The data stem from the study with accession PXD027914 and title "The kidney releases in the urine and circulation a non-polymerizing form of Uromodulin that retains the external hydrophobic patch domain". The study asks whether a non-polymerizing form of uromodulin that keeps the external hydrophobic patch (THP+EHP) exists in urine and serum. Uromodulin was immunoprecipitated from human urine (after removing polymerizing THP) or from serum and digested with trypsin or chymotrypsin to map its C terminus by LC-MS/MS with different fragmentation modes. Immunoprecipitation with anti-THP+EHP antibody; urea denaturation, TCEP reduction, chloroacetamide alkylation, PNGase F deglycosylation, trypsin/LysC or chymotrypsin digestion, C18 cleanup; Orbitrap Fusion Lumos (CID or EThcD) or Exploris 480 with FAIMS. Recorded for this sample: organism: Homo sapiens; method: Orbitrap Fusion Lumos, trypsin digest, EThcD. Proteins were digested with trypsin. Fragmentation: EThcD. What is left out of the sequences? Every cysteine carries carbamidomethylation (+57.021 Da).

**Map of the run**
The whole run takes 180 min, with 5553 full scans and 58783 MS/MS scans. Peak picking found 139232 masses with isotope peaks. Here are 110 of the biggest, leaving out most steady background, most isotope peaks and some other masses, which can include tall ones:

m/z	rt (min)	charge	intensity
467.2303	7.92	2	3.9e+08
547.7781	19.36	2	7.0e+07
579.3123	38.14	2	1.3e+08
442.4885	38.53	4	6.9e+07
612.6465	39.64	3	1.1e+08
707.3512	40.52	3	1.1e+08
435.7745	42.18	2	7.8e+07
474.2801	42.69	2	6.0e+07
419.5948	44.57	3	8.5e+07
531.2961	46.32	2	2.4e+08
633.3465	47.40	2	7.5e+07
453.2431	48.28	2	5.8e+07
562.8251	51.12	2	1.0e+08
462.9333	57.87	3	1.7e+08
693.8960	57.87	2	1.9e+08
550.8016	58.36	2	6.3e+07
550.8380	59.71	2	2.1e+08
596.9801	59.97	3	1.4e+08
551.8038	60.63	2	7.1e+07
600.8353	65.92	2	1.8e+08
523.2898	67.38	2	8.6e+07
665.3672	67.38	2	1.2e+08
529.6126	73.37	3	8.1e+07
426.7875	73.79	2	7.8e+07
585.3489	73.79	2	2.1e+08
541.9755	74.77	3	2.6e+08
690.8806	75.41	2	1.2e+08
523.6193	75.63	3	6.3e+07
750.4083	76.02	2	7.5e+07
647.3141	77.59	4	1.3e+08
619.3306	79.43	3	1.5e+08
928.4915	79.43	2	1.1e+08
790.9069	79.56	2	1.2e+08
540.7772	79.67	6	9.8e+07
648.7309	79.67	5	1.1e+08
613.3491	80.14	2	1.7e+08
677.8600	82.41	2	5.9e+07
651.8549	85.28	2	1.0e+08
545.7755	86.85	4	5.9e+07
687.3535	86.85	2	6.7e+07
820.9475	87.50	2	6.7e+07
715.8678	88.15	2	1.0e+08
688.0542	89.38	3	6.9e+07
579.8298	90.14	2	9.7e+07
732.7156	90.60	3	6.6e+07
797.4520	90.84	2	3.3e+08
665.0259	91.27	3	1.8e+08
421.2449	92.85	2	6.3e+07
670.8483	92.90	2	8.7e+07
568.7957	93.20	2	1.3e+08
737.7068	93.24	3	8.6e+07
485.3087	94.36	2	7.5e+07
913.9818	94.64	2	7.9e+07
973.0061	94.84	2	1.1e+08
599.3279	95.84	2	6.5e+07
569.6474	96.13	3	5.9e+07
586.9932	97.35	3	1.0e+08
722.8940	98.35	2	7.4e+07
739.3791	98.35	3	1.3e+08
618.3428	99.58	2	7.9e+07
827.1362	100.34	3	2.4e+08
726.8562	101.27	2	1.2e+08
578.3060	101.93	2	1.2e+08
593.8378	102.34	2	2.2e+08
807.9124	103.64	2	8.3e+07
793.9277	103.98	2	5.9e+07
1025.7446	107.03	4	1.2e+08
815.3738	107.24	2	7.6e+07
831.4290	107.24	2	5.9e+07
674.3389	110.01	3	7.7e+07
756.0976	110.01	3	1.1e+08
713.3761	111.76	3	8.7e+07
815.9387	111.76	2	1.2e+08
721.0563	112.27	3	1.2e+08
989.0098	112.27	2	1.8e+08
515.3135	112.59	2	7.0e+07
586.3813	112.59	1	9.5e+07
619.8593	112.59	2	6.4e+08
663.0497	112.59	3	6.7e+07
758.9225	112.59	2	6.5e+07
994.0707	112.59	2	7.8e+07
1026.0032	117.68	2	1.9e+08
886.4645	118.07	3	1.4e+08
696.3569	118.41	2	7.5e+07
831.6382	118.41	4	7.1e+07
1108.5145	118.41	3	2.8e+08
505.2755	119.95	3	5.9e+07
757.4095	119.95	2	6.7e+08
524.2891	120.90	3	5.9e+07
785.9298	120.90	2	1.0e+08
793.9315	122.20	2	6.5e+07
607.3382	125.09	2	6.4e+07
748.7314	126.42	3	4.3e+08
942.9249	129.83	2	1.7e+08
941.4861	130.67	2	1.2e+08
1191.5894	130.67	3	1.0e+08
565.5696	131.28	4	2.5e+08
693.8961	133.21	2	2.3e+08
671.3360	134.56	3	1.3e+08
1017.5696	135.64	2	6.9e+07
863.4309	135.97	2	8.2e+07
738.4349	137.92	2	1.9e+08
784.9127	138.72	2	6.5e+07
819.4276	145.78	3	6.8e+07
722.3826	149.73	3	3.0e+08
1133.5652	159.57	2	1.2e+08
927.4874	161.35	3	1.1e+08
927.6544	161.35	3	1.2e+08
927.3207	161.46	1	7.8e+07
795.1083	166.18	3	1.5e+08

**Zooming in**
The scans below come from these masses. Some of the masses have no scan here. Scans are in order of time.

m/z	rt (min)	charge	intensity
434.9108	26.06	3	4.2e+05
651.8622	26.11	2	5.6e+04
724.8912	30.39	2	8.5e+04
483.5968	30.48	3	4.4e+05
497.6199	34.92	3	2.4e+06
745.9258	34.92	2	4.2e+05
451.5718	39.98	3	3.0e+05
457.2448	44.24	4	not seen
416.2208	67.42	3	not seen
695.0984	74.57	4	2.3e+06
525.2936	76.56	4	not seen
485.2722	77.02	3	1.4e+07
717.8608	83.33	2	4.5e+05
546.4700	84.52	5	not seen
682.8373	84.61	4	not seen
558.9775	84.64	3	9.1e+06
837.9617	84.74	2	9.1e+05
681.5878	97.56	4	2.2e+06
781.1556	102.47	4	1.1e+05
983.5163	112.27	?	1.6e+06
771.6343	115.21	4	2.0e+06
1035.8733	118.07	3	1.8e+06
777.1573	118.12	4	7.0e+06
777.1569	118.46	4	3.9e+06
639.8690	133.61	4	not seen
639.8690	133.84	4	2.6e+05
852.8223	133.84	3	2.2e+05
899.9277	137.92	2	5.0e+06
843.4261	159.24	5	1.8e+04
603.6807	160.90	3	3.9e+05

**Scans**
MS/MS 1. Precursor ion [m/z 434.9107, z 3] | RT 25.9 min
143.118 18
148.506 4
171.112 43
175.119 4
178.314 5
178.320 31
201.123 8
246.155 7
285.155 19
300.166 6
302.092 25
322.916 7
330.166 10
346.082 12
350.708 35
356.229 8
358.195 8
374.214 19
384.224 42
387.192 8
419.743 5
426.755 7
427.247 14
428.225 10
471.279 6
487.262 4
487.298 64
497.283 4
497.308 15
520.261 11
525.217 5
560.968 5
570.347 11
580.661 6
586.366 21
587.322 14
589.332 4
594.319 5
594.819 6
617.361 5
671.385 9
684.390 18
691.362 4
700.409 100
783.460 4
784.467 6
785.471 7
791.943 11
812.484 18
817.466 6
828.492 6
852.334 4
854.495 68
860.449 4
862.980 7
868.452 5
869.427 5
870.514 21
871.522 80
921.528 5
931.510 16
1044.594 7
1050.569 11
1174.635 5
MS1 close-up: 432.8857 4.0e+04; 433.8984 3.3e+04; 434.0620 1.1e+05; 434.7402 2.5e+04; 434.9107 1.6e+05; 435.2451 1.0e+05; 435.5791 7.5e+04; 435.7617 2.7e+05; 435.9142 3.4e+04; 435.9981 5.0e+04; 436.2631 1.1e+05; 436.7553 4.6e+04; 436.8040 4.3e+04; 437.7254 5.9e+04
Assignment: VHEHILANLEK - probable
Matched peaks: [(487.26, "z4"), (520.26, "c4"), (587.32, "c10²⁺"), (594.32, "z10²⁺"), (594.82, "z10²⁺+i"), (671.39, "z6"), (783.46, "y7-NH3"), (784.47, "z7"), (785.47, "z7+H"), (817.47, "c7"), (921.53, "z8"), (931.51, "c8"), (1044.59, "c9"), (1050.57, "z9")]

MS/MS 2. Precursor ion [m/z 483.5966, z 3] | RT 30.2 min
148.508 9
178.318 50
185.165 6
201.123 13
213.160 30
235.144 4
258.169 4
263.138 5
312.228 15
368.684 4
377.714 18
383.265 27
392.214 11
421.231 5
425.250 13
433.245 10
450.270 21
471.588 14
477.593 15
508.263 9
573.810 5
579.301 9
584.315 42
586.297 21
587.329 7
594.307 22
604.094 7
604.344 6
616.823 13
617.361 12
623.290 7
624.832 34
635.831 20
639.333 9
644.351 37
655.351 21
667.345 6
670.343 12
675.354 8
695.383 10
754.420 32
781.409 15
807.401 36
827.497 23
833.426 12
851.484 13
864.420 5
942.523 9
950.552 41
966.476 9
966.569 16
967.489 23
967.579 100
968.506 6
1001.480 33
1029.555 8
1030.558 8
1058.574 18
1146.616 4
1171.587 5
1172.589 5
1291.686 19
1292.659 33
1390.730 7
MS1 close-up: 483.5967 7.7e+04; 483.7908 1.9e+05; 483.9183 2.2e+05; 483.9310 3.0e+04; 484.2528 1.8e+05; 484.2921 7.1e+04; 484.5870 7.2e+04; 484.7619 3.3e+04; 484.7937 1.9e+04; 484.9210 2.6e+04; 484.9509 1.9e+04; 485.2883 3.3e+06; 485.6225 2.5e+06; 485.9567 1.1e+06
Assignment: VTSSKPLPDSYVR - confident
Matched peaks: [(201.12, "b2"), (258.17, "z2"), (368.68, "y6²⁺"), (392.21, "c4"), (421.23, "z3"), (477.59, "precursor-H2O³⁺"), (508.26, "z4"), (616.82, "z11²⁺"), (617.36, "c6"), (623.29, "z5"), (624.83, "y11²⁺"), (667.35, "z12²⁺"), (675.35, "y12²⁺"), (827.50, "c8"), (833.43, "z7"), (942.52, "c9"), (1029.56, "c10"), (1030.56, "c10+i"), (1058.57, "z9"), (1146.62, "z10+H"), (1291.69, "c12")]
Likely co-fragmented peptide: VLVAPPQSR, charge 2, m/z 483.79; its peaks: b2 213.16, b3 312.23, b4 383.27, y5 584.32, y6 655.35, y7 754.42

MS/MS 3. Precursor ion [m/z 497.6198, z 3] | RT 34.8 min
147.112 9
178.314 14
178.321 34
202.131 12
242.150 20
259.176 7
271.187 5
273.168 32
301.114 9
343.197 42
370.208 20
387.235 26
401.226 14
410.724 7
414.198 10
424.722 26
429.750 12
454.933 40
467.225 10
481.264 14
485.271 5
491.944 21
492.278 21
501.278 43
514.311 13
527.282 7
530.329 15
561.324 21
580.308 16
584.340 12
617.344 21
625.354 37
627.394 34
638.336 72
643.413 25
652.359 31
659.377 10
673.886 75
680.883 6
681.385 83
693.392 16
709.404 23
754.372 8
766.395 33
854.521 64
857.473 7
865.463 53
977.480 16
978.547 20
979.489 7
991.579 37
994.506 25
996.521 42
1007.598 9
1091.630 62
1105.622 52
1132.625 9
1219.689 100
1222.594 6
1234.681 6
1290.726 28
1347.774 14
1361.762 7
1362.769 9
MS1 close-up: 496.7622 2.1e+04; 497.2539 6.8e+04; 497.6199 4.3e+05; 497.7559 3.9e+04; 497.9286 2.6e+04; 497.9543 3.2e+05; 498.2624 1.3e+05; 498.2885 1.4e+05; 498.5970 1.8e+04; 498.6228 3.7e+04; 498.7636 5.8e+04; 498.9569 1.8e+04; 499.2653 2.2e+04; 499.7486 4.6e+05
Assignment: GALQNHQVLIQAAK - confident
Matched peaks: [(147.11, "y1"), (202.13, "z2"), (242.15, "b3"), (259.18, "c3"), (273.17, "z3"), (370.21, "b4"), (387.24, "c4"), (401.23, "z4"), (424.72, "b8²⁺"), (454.93, "y12³⁺"), (467.23, "b5-NH3"), (481.26, "b9²⁺"), (491.94, "precursor-NH3³⁺"), (492.28, "precursor-NH3³⁺+i"), (501.28, "c5"), (514.31, "z5"), (530.33, "y5"), (561.32, "y10²⁺"), (617.34, "z11²⁺"), (625.35, "y11²⁺"), (627.39, "z6"), (638.34, "c6"), (643.41, "y6"), (673.89, "z12²⁺"), (681.39, "c13²⁺"), (709.40, "z13²⁺"), (766.40, "c7"), (854.52, "z8"), (865.46, "c8"), (978.55, "c9"), (991.58, "z9"), (1007.60, "y9"), (1091.63, "c10"), (1105.62, "z10"), (1219.69, "c11"), (1234.68, "z11+H"), (1290.73, "c12"), (1347.77, "z12+H"), (1361.76, "c13"), (1362.77, "c13+i")]
Likely co-fragmented peptide: DGQLIYER, charge 2, m/z 497.25; its peaks: b3 301.11, b4 414.20, b5 527.28, y4 580.31, y5 693.39

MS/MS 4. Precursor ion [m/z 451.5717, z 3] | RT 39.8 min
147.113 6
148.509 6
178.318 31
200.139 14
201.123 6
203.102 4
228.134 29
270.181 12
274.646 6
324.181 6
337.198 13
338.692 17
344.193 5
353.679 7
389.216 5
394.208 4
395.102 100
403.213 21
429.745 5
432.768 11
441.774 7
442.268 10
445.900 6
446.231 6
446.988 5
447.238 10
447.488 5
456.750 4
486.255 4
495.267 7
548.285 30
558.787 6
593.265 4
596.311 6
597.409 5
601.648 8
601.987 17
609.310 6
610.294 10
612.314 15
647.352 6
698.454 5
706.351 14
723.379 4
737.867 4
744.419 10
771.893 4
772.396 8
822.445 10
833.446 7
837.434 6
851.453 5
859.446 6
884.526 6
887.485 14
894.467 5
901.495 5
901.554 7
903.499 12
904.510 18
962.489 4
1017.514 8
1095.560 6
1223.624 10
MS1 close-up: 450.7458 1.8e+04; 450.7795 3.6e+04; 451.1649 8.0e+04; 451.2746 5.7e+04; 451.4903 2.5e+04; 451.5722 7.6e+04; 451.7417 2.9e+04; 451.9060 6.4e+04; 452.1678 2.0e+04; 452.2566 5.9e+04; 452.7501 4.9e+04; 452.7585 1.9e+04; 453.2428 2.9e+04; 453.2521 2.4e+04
Assignment: YRTGDLVCIQK - confident
Matched peaks: [(147.11, "y1"), (274.65, "y4²⁺"), (324.18, "y5²⁺"), (337.20, "c2"), (353.68, "b6²⁺"), (394.21, "b7-H2O²⁺"), (403.21, "b7²⁺"), (445.90, "precursor-NH3³⁺"), (446.23, "precursor-NH3³⁺+i"), (495.27, "c4"), (548.29, "y4"), (593.27, "b5"), (610.29, "c5"), (612.31, "c10²⁺"), (647.35, "y5"), (706.35, "b6"), (723.38, "c6"), (744.42, "z6"), (822.45, "c7"), (859.45, "z7"), (1017.51, "z9"), (1095.56, "c9"), (1223.62, "c10")]

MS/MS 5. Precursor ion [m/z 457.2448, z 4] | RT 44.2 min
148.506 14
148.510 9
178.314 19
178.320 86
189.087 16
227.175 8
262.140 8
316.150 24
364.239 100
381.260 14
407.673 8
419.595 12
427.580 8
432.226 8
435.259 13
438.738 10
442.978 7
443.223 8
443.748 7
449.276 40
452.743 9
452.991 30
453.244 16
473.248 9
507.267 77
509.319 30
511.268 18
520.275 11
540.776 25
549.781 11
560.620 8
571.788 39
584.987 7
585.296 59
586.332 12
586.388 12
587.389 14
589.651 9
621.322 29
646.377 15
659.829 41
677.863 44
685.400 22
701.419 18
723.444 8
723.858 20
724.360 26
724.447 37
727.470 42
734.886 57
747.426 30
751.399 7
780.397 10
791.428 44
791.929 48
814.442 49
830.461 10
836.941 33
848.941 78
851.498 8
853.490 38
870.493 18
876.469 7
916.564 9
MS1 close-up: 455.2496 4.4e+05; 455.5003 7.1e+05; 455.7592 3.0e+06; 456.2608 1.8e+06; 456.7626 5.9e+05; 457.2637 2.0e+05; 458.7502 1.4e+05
Assignment: HLIQHTEHEVLNLDK - confident
Matched peaks: [(227.18, "internal LI"), (262.14, "y2"), (381.26, "c3"), (438.74, "c7²⁺"), (452.74, "precursor-H2O⁴⁺"), (452.99, "precursor-NH3⁴⁺"), (453.24, "precursor-NH3⁴⁺+i"), (473.25, "z4"), (507.27, "c8²⁺"), (509.32, "c4"), (540.78, "z9²⁺"), (560.62, "b14³⁺"), (571.79, "c9²⁺"), (586.33, "z5"), (621.32, "c10²⁺"), (646.38, "c5"), (659.83, "z11²⁺"), (677.86, "c11²⁺"), (685.40, "z6"), (701.42, "y6"), (723.86, "z12²⁺"), (724.36, "z12²⁺+i"), (734.89, "c12²⁺"), (747.43, "c6"), (780.40, "z13²⁺"), (791.43, "c13²⁺"), (791.93, "c13²⁺+i"), (814.44, "z7"), (830.46, "y7"), (836.94, "z14²⁺"), (848.94, "c14²⁺"), (876.47, "c7")]

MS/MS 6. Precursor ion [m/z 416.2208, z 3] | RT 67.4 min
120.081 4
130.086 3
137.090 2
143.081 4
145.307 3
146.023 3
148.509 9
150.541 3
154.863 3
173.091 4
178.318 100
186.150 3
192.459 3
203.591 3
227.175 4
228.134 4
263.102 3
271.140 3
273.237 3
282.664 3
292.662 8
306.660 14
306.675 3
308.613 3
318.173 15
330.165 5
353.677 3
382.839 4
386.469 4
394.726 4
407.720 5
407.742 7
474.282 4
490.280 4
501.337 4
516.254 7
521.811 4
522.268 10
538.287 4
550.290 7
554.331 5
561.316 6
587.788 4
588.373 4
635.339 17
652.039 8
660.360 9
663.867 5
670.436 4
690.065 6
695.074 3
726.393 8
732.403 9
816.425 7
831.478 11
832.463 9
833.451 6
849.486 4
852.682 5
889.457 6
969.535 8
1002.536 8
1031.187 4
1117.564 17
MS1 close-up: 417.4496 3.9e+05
Assignment: FDHVLPYIDK - confident
Matched peaks: [(120.08, "Imm-F"), (130.09, "y1-NH3"), (263.10, "b2"), (306.66, "b5²⁺"), (318.17, "y5²⁺"), (516.25, "c4"), (522.27, "z4"), (538.29, "y4"), (550.29, "y9²⁺"), (635.34, "y5"), (726.39, "c6"), (732.40, "z6"), (831.48, "z7"), (889.46, "c7"), (969.54, "z8+H"), (1002.54, "c8"), (1117.56, "c9")]

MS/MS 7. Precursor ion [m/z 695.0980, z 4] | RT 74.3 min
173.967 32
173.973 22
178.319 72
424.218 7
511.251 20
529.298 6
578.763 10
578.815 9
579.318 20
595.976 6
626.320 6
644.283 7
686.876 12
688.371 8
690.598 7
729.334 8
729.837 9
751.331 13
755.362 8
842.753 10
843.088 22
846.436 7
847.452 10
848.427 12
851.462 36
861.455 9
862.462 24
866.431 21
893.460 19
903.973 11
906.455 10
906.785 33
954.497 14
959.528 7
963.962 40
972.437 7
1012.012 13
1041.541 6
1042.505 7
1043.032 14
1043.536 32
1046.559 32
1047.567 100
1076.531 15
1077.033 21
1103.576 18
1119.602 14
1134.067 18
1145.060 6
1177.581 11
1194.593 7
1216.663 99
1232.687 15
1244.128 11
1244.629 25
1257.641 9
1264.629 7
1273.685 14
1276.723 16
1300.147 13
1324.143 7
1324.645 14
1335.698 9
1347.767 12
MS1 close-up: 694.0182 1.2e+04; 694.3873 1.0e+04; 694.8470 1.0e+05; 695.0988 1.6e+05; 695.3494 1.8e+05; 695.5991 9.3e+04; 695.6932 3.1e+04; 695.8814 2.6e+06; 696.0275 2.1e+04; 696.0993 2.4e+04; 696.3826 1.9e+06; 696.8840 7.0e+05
Assignment: unidentified

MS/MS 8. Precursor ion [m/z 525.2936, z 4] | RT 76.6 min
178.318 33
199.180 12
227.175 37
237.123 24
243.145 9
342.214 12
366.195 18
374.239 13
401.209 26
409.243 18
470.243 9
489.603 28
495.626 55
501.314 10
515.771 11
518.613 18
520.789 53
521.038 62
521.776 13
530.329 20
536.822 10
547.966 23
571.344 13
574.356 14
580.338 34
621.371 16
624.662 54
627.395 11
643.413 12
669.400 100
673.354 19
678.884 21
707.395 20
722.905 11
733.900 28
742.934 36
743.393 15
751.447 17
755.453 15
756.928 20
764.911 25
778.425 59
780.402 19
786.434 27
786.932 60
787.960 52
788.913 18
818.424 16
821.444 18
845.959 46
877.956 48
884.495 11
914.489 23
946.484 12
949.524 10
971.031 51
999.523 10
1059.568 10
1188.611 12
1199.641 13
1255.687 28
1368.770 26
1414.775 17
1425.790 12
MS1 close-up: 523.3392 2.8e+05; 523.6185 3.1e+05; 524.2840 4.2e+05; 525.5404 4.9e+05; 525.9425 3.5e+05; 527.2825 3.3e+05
Assignment: LLTEPDGNVSIVLGQHHIR - confident
Matched peaks: [(199.18, "a2"), (227.18, "b2"), (366.20, "z6²⁺"), (409.24, "z3"), (520.79, "precursor-H2O⁴⁺"), (521.04, "precursor-NH3⁴⁺"), (536.82, "y9²⁺"), (547.97, "y15³⁺"), (571.34, "c5"), (580.34, "y10²⁺"), (624.66, "y17³⁺"), (673.35, "y5-NH3"), (678.88, "z12²⁺"), (707.40, "z13²⁺"), (743.39, "c7"), (764.91, "z14²⁺"), (821.44, "y15²⁺"), (845.96, "c16²⁺"), (877.96, "z16²⁺"), (914.49, "c17²⁺"), (971.03, "c18²⁺"), (1255.69, "c12"), (1368.77, "c13"), (1425.79, "c14")]

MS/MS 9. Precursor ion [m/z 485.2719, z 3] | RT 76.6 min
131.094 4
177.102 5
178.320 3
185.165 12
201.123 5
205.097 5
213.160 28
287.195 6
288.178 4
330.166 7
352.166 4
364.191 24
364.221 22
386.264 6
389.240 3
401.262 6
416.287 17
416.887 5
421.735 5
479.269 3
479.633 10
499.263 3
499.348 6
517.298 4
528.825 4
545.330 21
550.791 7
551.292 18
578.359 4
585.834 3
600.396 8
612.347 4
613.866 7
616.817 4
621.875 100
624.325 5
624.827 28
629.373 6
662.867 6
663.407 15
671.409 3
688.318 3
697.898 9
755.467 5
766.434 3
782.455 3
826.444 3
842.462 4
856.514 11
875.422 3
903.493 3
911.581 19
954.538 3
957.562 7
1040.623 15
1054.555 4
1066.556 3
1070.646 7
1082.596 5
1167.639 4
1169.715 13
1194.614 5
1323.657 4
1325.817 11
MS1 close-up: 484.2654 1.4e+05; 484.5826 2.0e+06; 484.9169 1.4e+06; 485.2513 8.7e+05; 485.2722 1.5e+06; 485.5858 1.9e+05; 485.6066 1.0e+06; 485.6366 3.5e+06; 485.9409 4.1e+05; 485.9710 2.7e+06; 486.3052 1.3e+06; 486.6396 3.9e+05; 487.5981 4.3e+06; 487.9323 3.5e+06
Assignment: NRLDIDPLQLEK - possible or NRIDIDPLQLEK - possible
These differ only by I and L, which have the same mass.
Matched peaks under the best match: [(131.09, "z1"), (288.18, "c2"), (364.19, "b6²⁺"), (364.22, "y6²⁺"), (389.24, "y3"), (401.26, "c3"), (421.74, "y7²⁺"), (479.27, "precursor-H2O³⁺"), (499.26, "b4"), (517.30, "y4"), (612.35, "b5"), (629.37, "c5"), (662.87, "c11²⁺"), (826.44, "z7"), (842.46, "y7"), (954.54, "c8"), (1054.56, "z9"), (1082.60, "c9"), (1167.64, "z10")]

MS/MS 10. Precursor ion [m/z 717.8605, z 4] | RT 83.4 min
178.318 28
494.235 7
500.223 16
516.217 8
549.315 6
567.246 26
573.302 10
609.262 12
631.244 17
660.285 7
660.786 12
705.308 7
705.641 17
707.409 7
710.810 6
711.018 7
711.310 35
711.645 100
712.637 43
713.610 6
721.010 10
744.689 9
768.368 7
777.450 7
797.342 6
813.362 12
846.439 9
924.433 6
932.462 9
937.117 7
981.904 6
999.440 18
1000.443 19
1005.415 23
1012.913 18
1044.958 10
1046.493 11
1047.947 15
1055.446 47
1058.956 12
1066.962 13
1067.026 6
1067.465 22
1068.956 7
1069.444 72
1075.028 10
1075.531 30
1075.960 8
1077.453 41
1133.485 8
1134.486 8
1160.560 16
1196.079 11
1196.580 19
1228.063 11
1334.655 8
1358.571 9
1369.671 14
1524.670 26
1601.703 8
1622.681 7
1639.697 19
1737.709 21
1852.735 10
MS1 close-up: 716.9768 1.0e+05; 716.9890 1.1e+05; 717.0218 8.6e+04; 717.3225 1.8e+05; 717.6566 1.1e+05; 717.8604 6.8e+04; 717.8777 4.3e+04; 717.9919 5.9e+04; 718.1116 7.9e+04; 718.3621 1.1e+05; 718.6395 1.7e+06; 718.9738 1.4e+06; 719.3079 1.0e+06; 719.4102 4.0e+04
Assignment: unassigned

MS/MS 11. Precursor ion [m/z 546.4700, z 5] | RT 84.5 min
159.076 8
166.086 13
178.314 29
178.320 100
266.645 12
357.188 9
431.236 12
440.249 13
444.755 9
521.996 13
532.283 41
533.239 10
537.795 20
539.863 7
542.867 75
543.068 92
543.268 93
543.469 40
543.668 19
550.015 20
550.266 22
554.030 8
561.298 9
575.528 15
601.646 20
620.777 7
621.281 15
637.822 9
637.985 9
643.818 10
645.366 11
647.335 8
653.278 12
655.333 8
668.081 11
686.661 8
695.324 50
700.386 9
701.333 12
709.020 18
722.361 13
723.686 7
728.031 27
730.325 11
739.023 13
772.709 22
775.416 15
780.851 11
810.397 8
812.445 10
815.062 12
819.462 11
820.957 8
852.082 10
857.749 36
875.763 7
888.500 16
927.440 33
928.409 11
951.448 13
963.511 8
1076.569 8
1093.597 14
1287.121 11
Assignment: SAAASVGDDHHAWHTLLDQALTQQR - confident
Matched peaks: [(159.08, "b2"), (266.65, "y4²⁺"), (431.24, "y3"), (532.28, "y4"), (533.24, "c11²⁺"), (542.87, "precursor-H2O⁵⁺"), (543.07, "precursor-NH3⁵⁺"), (543.27, "precursor-NH3⁵⁺+i"), (543.47, "precursor-NH3⁵⁺+2i"), (543.67, "precursor-NH3⁵⁺+3i"), (561.30, "c7"), (645.37, "y5"), (653.28, "b13²⁺"), (695.32, "b20³⁺"), (700.39, "z6"), (723.69, "z18³⁺"), (730.33, "c14²⁺"), (780.85, "c15²⁺"), (815.06, "c23³⁺"), (857.75, "c24³⁺"), (875.76, "z24³⁺"), (928.41, "c10"), (951.45, "c18²⁺")]

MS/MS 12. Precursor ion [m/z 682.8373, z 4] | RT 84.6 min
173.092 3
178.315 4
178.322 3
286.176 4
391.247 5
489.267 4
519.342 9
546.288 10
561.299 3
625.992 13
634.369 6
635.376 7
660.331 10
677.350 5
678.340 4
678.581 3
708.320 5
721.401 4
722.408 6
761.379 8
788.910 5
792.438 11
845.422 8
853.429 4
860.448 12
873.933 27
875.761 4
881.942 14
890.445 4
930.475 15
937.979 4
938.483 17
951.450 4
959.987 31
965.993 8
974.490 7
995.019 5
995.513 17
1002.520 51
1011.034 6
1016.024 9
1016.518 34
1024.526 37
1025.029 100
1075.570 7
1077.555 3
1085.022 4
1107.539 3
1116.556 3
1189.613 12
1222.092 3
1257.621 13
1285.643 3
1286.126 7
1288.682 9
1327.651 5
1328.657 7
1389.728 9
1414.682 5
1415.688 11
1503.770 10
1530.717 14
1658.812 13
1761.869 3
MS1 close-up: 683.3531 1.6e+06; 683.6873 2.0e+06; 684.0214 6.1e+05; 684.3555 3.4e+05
The same neutral mass as scan 11, in a different charge state and at about the same time. The peaks in common include that scan's c7, c18²⁺ and z24³⁺.
Assignment: SAAASVGDDHHAWHTLLDQALTQQR - probable
Matched peaks: [(561.30, "c7"), (678.34, "precursor-H2O⁴⁺"), (678.58, "precursor-NH3⁴⁺"), (875.76, "z24³⁺"), (951.45, "c18²⁺"), (1085.02, "z18²⁺"), (1107.54, "c21²⁺"), (1222.09, "c23²⁺"), (1286.13, "c24²⁺")]

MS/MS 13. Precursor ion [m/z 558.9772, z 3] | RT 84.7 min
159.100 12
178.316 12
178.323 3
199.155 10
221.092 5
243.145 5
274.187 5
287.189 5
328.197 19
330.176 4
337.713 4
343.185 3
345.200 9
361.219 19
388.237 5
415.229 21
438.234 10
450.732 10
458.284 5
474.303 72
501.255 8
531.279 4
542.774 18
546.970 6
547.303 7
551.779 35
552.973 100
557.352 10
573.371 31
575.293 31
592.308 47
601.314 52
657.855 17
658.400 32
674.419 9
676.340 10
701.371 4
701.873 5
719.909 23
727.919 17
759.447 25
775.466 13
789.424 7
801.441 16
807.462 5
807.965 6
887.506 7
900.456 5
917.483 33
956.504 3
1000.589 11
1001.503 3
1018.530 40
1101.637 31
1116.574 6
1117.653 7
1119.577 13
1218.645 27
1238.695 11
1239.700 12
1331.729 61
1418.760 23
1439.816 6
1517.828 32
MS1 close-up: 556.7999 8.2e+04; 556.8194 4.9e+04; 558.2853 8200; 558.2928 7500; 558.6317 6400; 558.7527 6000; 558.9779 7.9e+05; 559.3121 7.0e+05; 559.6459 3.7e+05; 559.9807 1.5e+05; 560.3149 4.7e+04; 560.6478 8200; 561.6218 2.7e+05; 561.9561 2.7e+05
Assignment: GYSIHTLQTTVLSVR - confident
Matched peaks: [(159.10, "z1"), (221.09, "b2"), (274.19, "y2"), (287.19, "y5²⁺"), (337.71, "y6²⁺"), (345.20, "z3"), (361.22, "y3"), (388.24, "y7²⁺"), (438.23, "c4"), (450.73, "b8²⁺"), (458.28, "z4"), (474.30, "y4"), (501.26, "b9²⁺"), (542.77, "b10-H2O²⁺"), (551.78, "b10²⁺"), (552.97, "precursor-H2O³⁺"), (557.35, "z5"), (573.37, "y5"), (575.29, "c5"), (592.31, "b11-H2O²⁺"), (601.31, "b11²⁺"), (657.86, "b12²⁺"), (658.40, "z6"), (674.42, "y6"), (676.34, "c6"), (701.37, "b13²⁺"), (701.87, "b13²⁺+i"), (719.91, "z13²⁺"), (727.92, "y13²⁺"), (759.45, "z7"), (775.47, "y7"), (789.42, "c7"), (801.44, "z14²⁺"), (887.51, "z8"), (900.46, "b8"), (917.48, "c8"), (1000.59, "z9"), (1001.50, "b9"), (1018.53, "c9"), (1101.64, "z10"), (1117.65, "y10"), (1119.58, "c10"), (1218.65, "c11"), (1238.70, "z11"), (1239.70, "z11+H"), (1331.73, "c12"), (1418.76, "c13"), (1439.82, "z13+H"), (1517.83, "c14")]

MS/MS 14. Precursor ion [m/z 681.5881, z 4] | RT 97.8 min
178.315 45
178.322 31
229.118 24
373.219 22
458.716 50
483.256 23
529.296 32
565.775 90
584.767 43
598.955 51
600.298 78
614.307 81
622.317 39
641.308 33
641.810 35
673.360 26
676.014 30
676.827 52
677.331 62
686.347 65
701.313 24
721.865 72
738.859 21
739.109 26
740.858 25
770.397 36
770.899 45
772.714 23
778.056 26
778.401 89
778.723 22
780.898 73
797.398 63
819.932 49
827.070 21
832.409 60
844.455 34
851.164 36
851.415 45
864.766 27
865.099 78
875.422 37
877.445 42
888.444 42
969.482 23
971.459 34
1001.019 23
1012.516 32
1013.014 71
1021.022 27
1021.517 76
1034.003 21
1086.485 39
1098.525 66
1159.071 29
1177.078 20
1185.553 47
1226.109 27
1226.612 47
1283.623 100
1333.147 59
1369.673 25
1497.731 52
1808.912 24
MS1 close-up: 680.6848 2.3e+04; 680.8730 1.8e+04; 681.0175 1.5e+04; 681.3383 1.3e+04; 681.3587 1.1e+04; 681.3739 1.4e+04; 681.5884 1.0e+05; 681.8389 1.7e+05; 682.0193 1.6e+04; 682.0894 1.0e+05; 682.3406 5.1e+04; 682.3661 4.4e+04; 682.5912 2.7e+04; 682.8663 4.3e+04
Assignment: DLYYENRDVLAQLPTEEERVDR - confident
Matched peaks: [(229.12, "b2"), (458.72, "z7²⁺"), (529.30, "z4"), (565.78, "y9²⁺"), (584.77, "b9²⁺"), (614.31, "z10²⁺"), (622.32, "y10²⁺"), (641.31, "b10²⁺"), (641.81, "b10²⁺+i"), (676.83, "b11²⁺"), (677.33, "precursor-NH3⁴⁺"), (686.35, "y11²⁺"), (701.31, "c5"), (721.87, "y12²⁺"), (740.86, "b12²⁺"), (770.40, "z13²⁺"), (770.90, "z13²⁺+i"), (772.71, "z19³⁺"), (778.06, "y19³⁺"), (778.40, "y13²⁺"), (797.40, "b13²⁺"), (819.93, "z14²⁺"), (827.07, "z20³⁺"), (832.41, "y20³⁺"), (864.77, "z21³⁺"), (865.10, "z21³⁺+i"), (877.45, "z15²⁺"), (969.48, "c16²⁺"), (971.46, "c7"), (1012.52, "z17²⁺"), (1013.01, "z17²⁺+i"), (1034.00, "c17²⁺"), (1086.49, "c8"), (1098.53, "c18²⁺"), (1185.55, "c9"), (1226.11, "c20²⁺"), (1226.61, "c20²⁺+i"), (1283.62, "c21²⁺"), (1369.67, "c11"), (1497.73, "c12"), (1808.91, "c15")]

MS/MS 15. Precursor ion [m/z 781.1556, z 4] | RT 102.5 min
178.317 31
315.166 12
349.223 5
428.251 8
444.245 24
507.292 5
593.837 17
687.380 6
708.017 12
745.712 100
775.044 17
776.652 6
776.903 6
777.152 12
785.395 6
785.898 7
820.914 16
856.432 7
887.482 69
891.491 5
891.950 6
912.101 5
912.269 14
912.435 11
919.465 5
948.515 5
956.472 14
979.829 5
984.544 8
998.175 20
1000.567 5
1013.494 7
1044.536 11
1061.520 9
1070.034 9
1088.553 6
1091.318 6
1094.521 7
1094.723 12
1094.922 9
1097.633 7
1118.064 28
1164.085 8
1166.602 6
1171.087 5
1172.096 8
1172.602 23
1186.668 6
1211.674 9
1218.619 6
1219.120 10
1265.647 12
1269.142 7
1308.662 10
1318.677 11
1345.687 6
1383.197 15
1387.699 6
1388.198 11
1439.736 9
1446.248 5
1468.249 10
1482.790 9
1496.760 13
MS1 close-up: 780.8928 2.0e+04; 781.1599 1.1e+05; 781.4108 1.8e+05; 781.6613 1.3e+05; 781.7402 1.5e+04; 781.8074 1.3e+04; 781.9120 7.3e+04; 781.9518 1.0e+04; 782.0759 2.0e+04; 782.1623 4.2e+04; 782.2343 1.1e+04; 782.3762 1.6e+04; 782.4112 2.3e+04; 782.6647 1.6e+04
Assignment: IAFTGSTPVGSHIM(ox)HAAAENIIPSTVELGGK - confident
Matched peaks: [(349.22, "c3"), (444.25, "y9²⁺"), (507.29, "c5"), (687.38, "z7"), (708.02, "b21³⁺"), (745.71, "b22³⁺"), (776.65, "precursor-H2O⁴⁺"), (776.90, "precursor-NH3⁴⁺"), (777.15, "precursor-NH3⁴⁺+i"), (785.40, "c15²⁺"), (785.90, "c15²⁺+i"), (820.91, "c16²⁺"), (856.43, "c17²⁺"), (887.48, "y9"), (891.49, "c9"), (891.95, "c18²⁺"), (919.47, "z18²⁺"), (948.52, "c10"), (956.47, "c19²⁺"), (979.83, "y29³⁺"), (984.54, "z10"), (998.18, "c30³⁺"), (1000.57, "y10"), (1013.49, "c20²⁺"), (1044.54, "z20²⁺"), (1061.52, "b21²⁺"), (1070.03, "c21²⁺"), (1097.63, "z11"), (1118.06, "b22²⁺"), (1172.60, "c12"), (1211.67, "z12"), (1218.62, "c24²⁺"), (1219.12, "c24²⁺+i"), (1269.14, "c25²⁺"), (1308.66, "z26²⁺"), (1318.68, "c26²⁺"), (1383.20, "c27²⁺"), (1387.70, "z28²⁺"), (1388.20, "z28²⁺+i"), (1439.74, "c28²⁺"), (1468.25, "c29²⁺"), (1482.79, "z15"), (1496.76, "c30²⁺")]

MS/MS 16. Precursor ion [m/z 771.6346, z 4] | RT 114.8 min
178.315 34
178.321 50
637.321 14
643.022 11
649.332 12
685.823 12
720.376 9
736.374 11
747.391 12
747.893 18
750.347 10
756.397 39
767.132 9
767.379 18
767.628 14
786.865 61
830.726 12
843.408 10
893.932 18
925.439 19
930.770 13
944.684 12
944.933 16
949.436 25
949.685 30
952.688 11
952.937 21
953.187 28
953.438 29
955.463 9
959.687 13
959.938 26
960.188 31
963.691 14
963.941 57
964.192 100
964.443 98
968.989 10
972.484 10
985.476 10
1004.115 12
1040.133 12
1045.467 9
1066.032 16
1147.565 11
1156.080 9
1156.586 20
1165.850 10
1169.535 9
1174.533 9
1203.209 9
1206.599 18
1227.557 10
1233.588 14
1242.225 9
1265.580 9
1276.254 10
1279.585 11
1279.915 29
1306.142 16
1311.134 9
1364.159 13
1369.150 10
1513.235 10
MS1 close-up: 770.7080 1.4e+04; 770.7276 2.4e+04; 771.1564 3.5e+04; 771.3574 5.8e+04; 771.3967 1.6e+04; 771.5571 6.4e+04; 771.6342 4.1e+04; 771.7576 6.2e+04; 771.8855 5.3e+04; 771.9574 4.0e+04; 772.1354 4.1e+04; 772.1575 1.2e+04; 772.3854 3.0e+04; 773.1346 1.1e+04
Assignment: LAFDRDGYLFVTLGENNDRPTAQDLDK - probable
Matched peaks: [(649.33, "b11²⁺"), (685.82, "z12²⁺"), (747.39, "b13-H2O²⁺"), (747.89, "b13-H2O²⁺+i"), (750.35, "z13²⁺"), (756.40, "b13²⁺"), (767.13, "precursor-H2O⁴⁺"), (767.38, "precursor-NH3⁴⁺"), (767.63, "precursor-NH3⁴⁺+i"), (786.87, "y14²⁺"), (843.41, "y15²⁺"), (893.93, "y16²⁺"), (955.46, "c8"), (985.48, "c26³⁺"), (1147.57, "b20²⁺"), (1156.08, "c20²⁺"), (1156.59, "c20²⁺+i"), (1206.60, "c21²⁺"), (1306.14, "c23²⁺"), (1311.13, "z23²⁺")]

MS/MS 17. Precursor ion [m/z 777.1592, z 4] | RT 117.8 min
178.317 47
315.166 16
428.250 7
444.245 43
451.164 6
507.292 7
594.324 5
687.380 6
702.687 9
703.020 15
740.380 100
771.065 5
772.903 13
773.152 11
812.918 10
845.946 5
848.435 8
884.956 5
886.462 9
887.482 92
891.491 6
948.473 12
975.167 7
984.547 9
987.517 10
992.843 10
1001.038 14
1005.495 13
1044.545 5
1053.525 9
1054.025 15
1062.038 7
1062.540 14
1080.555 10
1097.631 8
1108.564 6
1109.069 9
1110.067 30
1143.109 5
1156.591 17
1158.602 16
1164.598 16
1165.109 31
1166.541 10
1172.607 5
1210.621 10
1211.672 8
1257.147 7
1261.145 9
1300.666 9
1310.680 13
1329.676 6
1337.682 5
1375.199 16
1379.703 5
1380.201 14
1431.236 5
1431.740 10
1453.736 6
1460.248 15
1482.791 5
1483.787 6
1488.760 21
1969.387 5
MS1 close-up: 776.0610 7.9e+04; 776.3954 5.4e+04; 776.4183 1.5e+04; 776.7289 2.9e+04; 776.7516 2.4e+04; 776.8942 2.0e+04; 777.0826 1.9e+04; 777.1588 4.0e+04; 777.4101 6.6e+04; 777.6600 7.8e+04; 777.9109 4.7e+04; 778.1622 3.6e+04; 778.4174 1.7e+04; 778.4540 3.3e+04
Against scan 15, this peptide measures about 15.99 Da lighter. Recurring here: that scan's c12, y9, y9²⁺, z7, z10, z11, z12 and z15. Moved by the same mass, divided by the ion's charge: scan 15's b21²⁺ to 1053.53, b21³⁺ to 702.69, b22²⁺ to 1110.07, b22³⁺ to 740.38, c16²⁺ to 812.92.
Assignment: IAFTGSTPVGSHIMHAAAENIIPSTVELGGK - confident
Matched peaks: [(444.25, "y9²⁺"), (507.29, "c5"), (594.32, "c6"), (687.38, "z7"), (702.69, "b21³⁺"), (703.02, "b21³⁺+i"), (740.38, "b22³⁺"), (772.90, "precursor-NH3⁴⁺"), (773.15, "precursor-NH3⁴⁺+i"), (812.92, "c16²⁺"), (845.95, "z17²⁺"), (848.44, "c17²⁺"), (887.48, "y9"), (891.49, "c9"), (948.47, "c19²⁺"), (984.55, "z10"), (992.84, "c30³⁺"), (1005.50, "c20²⁺"), (1044.55, "y20²⁺"), (1053.53, "b21²⁺"), (1054.03, "b21²⁺+i"), (1062.04, "c21²⁺"), (1062.54, "c21²⁺+i"), (1097.63, "z11"), (1108.56, "z22²⁺"), (1109.07, "z22²⁺+i"), (1110.07, "b22²⁺"), (1158.60, "b23²⁺"), (1172.61, "c12"), (1210.62, "c24²⁺"), (1211.67, "z12"), (1257.15, "z25²⁺"), (1261.15, "c25²⁺"), (1300.67, "z26²⁺"), (1310.68, "c26²⁺"), (1375.20, "c27²⁺"), (1379.70, "z28²⁺"), (1380.20, "z28²⁺+i"), (1431.74, "c28²⁺"), (1460.25, "c29²⁺"), (1482.79, "z15"), (1483.79, "z15+i"), (1488.76, "c30²⁺")]

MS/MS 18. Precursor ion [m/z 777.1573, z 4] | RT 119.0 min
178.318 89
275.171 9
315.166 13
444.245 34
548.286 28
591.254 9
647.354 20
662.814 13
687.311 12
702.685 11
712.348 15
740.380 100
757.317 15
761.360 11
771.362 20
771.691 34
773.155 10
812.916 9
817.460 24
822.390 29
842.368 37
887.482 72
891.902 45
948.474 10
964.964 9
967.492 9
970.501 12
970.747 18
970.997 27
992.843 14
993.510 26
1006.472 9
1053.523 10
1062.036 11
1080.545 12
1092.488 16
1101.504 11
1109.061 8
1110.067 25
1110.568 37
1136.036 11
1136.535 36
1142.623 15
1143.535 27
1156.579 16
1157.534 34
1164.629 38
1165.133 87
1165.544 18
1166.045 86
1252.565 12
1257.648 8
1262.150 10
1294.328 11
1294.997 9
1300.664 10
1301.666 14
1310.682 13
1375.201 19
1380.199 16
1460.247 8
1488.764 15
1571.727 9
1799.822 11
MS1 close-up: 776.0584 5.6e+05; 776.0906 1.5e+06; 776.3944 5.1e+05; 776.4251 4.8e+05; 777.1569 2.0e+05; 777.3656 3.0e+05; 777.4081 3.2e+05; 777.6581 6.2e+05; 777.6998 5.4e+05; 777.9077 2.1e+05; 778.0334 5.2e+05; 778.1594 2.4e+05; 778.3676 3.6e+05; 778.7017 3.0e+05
The same precursor as scan 17. Recurring here: scan 17's c26²⁺, c27²⁺, c29²⁺, c30²⁺, c30³⁺, y9, y9²⁺ and z26²⁺.
Assignment: IAFTGSTPVGSHIMHAAAENIIPSTVELGGK - probable
Matched peaks: [(444.25, "y9²⁺"), (702.69, "b21³⁺"), (740.38, "b22³⁺"), (812.92, "c16²⁺"), (887.48, "y9"), (948.47, "c19²⁺"), (992.84, "c30³⁺"), (1053.52, "b21²⁺"), (1062.04, "c21²⁺"), (1110.07, "b22²⁺"), (1110.57, "b22²⁺+i"), (1300.66, "z26²⁺"), (1310.68, "c26²⁺"), (1375.20, "c27²⁺"), (1460.25, "c29²⁺"), (1488.76, "c30²⁺")]

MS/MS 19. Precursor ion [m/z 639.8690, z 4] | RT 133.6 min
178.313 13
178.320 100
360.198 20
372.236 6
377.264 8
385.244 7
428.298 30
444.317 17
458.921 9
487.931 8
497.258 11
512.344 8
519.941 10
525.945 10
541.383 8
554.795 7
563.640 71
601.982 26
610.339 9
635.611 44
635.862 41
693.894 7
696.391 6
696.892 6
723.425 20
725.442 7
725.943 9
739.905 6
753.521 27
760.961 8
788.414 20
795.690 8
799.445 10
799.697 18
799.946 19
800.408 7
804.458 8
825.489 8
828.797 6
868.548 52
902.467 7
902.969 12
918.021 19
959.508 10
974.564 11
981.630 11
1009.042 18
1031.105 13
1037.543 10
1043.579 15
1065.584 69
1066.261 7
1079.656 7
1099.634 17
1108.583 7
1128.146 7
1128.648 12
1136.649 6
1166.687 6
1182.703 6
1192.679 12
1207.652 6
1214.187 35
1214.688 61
Assignment: ERGHILEGQAVALSNIDPVIALIK - confident
Matched peaks: [(360.20, "c3"), (377.26, "y7²⁺"), (428.30, "z4"), (444.32, "y4"), (458.92, "b13³⁺"), (487.93, "b14³⁺"), (497.26, "c4"), (525.95, "b15³⁺"), (541.38, "z5"), (554.80, "c10²⁺"), (563.64, "b16³⁺"), (601.98, "b17³⁺"), (610.34, "c5"), (635.61, "precursor-NH3⁴⁺"), (635.86, "precursor-NH3⁴⁺+i"), (696.39, "c13²⁺"), (696.89, "c13²⁺+i"), (723.43, "c6"), (725.44, "z14²⁺"), (725.94, "z14²⁺+i"), (739.91, "c14²⁺"), (753.52, "y7"), (760.96, "z15²⁺"), (788.41, "b15²⁺"), (804.46, "z23³⁺"), (868.55, "y8"), (902.47, "b17²⁺"), (902.97, "b17²⁺+i"), (918.02, "z18²⁺"), (959.51, "c18²⁺"), (974.56, "z19²⁺"), (981.63, "y9"), (1009.04, "c19²⁺"), (1031.11, "z20²⁺"), (1037.54, "c9"), (1065.58, "c20²⁺"), (1079.66, "z10"), (1099.63, "z21²⁺"), (1108.58, "c10"), (1128.15, "z22²⁺"), (1128.65, "z22²⁺+i"), (1166.69, "z11"), (1182.70, "y11"), (1207.65, "c11")]

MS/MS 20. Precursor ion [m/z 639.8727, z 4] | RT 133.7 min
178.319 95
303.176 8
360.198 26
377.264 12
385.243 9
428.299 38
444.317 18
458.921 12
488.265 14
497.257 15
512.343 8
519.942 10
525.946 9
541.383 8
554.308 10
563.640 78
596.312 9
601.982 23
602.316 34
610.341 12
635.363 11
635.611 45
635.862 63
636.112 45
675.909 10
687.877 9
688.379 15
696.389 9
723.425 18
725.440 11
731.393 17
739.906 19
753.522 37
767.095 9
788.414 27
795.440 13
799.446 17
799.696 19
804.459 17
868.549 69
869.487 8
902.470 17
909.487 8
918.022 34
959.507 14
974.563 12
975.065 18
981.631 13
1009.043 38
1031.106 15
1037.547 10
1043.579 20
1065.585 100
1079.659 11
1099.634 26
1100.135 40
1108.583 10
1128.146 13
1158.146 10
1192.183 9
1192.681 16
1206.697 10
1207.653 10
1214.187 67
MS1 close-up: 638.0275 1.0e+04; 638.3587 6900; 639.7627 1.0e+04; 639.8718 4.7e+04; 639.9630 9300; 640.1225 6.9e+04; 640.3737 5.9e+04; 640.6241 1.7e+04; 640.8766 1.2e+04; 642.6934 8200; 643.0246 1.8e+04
The same precursor as scan 19 and at about the same time. Shared peaks include that scan's z10, z14²⁺, z18²⁺, z19²⁺, z20²⁺, z21²⁺, z22²⁺ and z23³⁺.
Assignment: ERGHILEGQAVALSNIDPVIALIK - probable
Matched peaks: [(303.18, "c2"), (360.20, "c3"), (377.26, "y7²⁺"), (428.30, "z4"), (444.32, "y4"), (458.92, "b13³⁺"), (497.26, "c4"), (525.95, "b15³⁺"), (541.38, "z5"), (563.64, "b16³⁺"), (601.98, "b17³⁺"), (602.32, "b17³⁺+i"), (610.34, "c5"), (635.36, "precursor-H2O⁴⁺"), (635.61, "precursor-NH3⁴⁺"), (635.86, "precursor-NH3⁴⁺+i"), (636.11, "precursor-NH3⁴⁺+2i"), (675.91, "z13²⁺"), (687.88, "b13²⁺"), (688.38, "b13²⁺+i"), (696.39, "c13²⁺"), (723.43, "c6"), (725.44, "z14²⁺"), (731.39, "b14²⁺"), (739.91, "c14²⁺"), (753.52, "y7"), (788.41, "b15²⁺"), (804.46, "z23³⁺"), (868.55, "y8"), (902.47, "b17²⁺"), (909.49, "c8"), (918.02, "z18²⁺"), (959.51, "c18²⁺"), (974.56, "z19²⁺"), (975.07, "z19²⁺+i"), (981.63, "y9"), (1009.04, "c19²⁺"), (1031.11, "z20²⁺"), (1037.55, "c9"), (1065.59, "c20²⁺"), (1079.66, "z10"), (1099.63, "z21²⁺"), (1100.14, "z21²⁺+i"), (1108.58, "c10"), (1128.15, "z22²⁺"), (1207.65, "c11")]

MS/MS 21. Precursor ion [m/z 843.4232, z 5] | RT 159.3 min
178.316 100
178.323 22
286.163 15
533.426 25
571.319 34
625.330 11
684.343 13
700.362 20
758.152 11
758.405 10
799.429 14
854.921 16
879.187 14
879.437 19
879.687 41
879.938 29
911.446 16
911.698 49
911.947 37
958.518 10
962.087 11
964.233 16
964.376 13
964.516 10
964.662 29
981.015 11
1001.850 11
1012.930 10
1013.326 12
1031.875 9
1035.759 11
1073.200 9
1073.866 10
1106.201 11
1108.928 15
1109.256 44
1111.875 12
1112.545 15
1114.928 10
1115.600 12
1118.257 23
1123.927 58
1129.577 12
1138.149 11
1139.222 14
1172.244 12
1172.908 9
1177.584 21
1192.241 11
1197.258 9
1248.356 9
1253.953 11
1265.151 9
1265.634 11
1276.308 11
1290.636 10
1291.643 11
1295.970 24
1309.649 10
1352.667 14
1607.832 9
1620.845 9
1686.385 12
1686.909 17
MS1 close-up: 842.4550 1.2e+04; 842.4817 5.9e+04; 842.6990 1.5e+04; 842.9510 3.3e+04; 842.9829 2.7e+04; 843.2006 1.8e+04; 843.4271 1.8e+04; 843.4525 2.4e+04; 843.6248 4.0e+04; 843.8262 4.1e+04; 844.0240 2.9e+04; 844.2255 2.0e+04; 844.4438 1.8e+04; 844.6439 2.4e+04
Assignment: LVDVAQDLVVTEIDCGTEHGLLMTPHIEGGDVVEPLGER - possible
Matched peaks: [(286.16, "y5²⁺"), (571.32, "y5"), (684.34, "z6"), (700.36, "y6"), (758.41, "c7"), (799.43, "y7"), (1073.20, "c30³⁺"), (1177.58, "c33³⁺"), (1290.64, "c36³⁺"), (1295.97, "y36³⁺"), (1309.65, "c37³⁺"), (1352.67, "c38³⁺")]

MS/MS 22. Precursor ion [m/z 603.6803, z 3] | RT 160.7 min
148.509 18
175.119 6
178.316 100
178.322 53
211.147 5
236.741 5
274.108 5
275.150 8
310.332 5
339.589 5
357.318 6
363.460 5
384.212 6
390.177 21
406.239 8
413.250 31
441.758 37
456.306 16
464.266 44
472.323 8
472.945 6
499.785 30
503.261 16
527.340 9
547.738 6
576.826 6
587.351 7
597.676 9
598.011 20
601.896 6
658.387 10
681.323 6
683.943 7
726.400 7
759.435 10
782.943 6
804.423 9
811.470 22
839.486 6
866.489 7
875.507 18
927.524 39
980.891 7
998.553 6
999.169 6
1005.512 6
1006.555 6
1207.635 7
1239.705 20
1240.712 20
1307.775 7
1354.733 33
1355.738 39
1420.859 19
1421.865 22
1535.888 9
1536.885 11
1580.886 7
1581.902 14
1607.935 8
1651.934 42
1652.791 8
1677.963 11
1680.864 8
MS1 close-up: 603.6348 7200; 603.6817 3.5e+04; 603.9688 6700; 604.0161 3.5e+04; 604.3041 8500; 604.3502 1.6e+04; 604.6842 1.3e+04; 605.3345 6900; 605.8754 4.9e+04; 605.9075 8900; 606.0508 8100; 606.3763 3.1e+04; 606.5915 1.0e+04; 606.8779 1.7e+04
Assignment: WADLVLIAPATADLIAR - likely or WADLVLIAPATADLLAR - unlikely
These differ only by I and L, which have the same mass.
Matched peaks under the best match: [(175.12, "y1"), (275.15, "c2"), (390.18, "c3"), (456.31, "z4"), (464.27, "y9²⁺"), (472.32, "y4"), (499.79, "y10²⁺"), (503.26, "c4"), (587.35, "y5"), (597.68, "precursor-H2O³⁺"), (658.39, "y6"), (759.44, "y7"), (811.47, "b7"), (927.52, "y9"), (998.55, "y10"), (1239.71, "c12"), (1240.71, "c12+i"), (1307.78, "z13"), (1354.73, "c13"), (1355.74, "c13+i"), (1420.86, "z14"), (1421.87, "z14+H"), (1535.89, "z15"), (1536.89, "z15+i"), (1607.94, "z16+H"), (1651.93, "c16")]

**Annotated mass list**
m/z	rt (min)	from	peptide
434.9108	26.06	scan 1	VHEHILANLEK
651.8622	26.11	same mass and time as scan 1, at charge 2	VHEHILANLEK
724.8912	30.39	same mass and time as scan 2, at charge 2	VTSSKPLPDSYVR
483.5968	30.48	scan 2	VTSSKPLPDSYVR
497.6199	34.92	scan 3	GALQNHQVLIQAAK
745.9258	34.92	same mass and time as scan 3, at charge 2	GALQNHQVLIQAAK
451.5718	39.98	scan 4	YRTGDLVCIQK
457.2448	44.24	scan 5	HLIQHTEHEVLNLDK
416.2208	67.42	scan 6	FDHVLPYIDK
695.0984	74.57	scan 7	not assigned
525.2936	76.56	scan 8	LLTEPDGNVSIVLGQHHIR
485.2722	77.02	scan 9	NRLDIDPLQLEK (I or L uncertain)
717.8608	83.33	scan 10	not assigned
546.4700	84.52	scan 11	SAAASVGDDHHAWHTLLDQALTQQR
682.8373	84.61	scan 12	SAAASVGDDHHAWHTLLDQALTQQR
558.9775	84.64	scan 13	GYSIHTLQTTVLSVR
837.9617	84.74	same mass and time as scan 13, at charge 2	GYSIHTLQTTVLSVR
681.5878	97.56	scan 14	DLYYENRDVLAQLPTEEERVDR
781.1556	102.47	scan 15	IAFTGSTPVGSHIM(ox)HAAAENIIPSTVELGGK
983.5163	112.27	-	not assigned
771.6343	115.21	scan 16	LAFDRDGYLFVTLGENNDRPTAQDLDK
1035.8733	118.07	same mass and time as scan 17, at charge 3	IAFTGSTPVGSHIMHAAAENIIPSTVELGGK
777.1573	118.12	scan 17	IAFTGSTPVGSHIMHAAAENIIPSTVELGGK
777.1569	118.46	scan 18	IAFTGSTPVGSHIMHAAAENIIPSTVELGGK
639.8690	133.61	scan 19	ERGHILEGQAVALSNIDPVIALIK
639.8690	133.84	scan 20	ERGHILEGQAVALSNIDPVIALIK
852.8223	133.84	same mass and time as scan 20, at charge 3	ERGHILEGQAVALSNIDPVIALIK
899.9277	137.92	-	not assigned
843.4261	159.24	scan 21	LVDVAQDLVVTEIDCGTEHGLLMTPHIEGGDVVEPLGER (uncertain)
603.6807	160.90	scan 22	WADLVLIAPATADLIAR (I or L uncertain)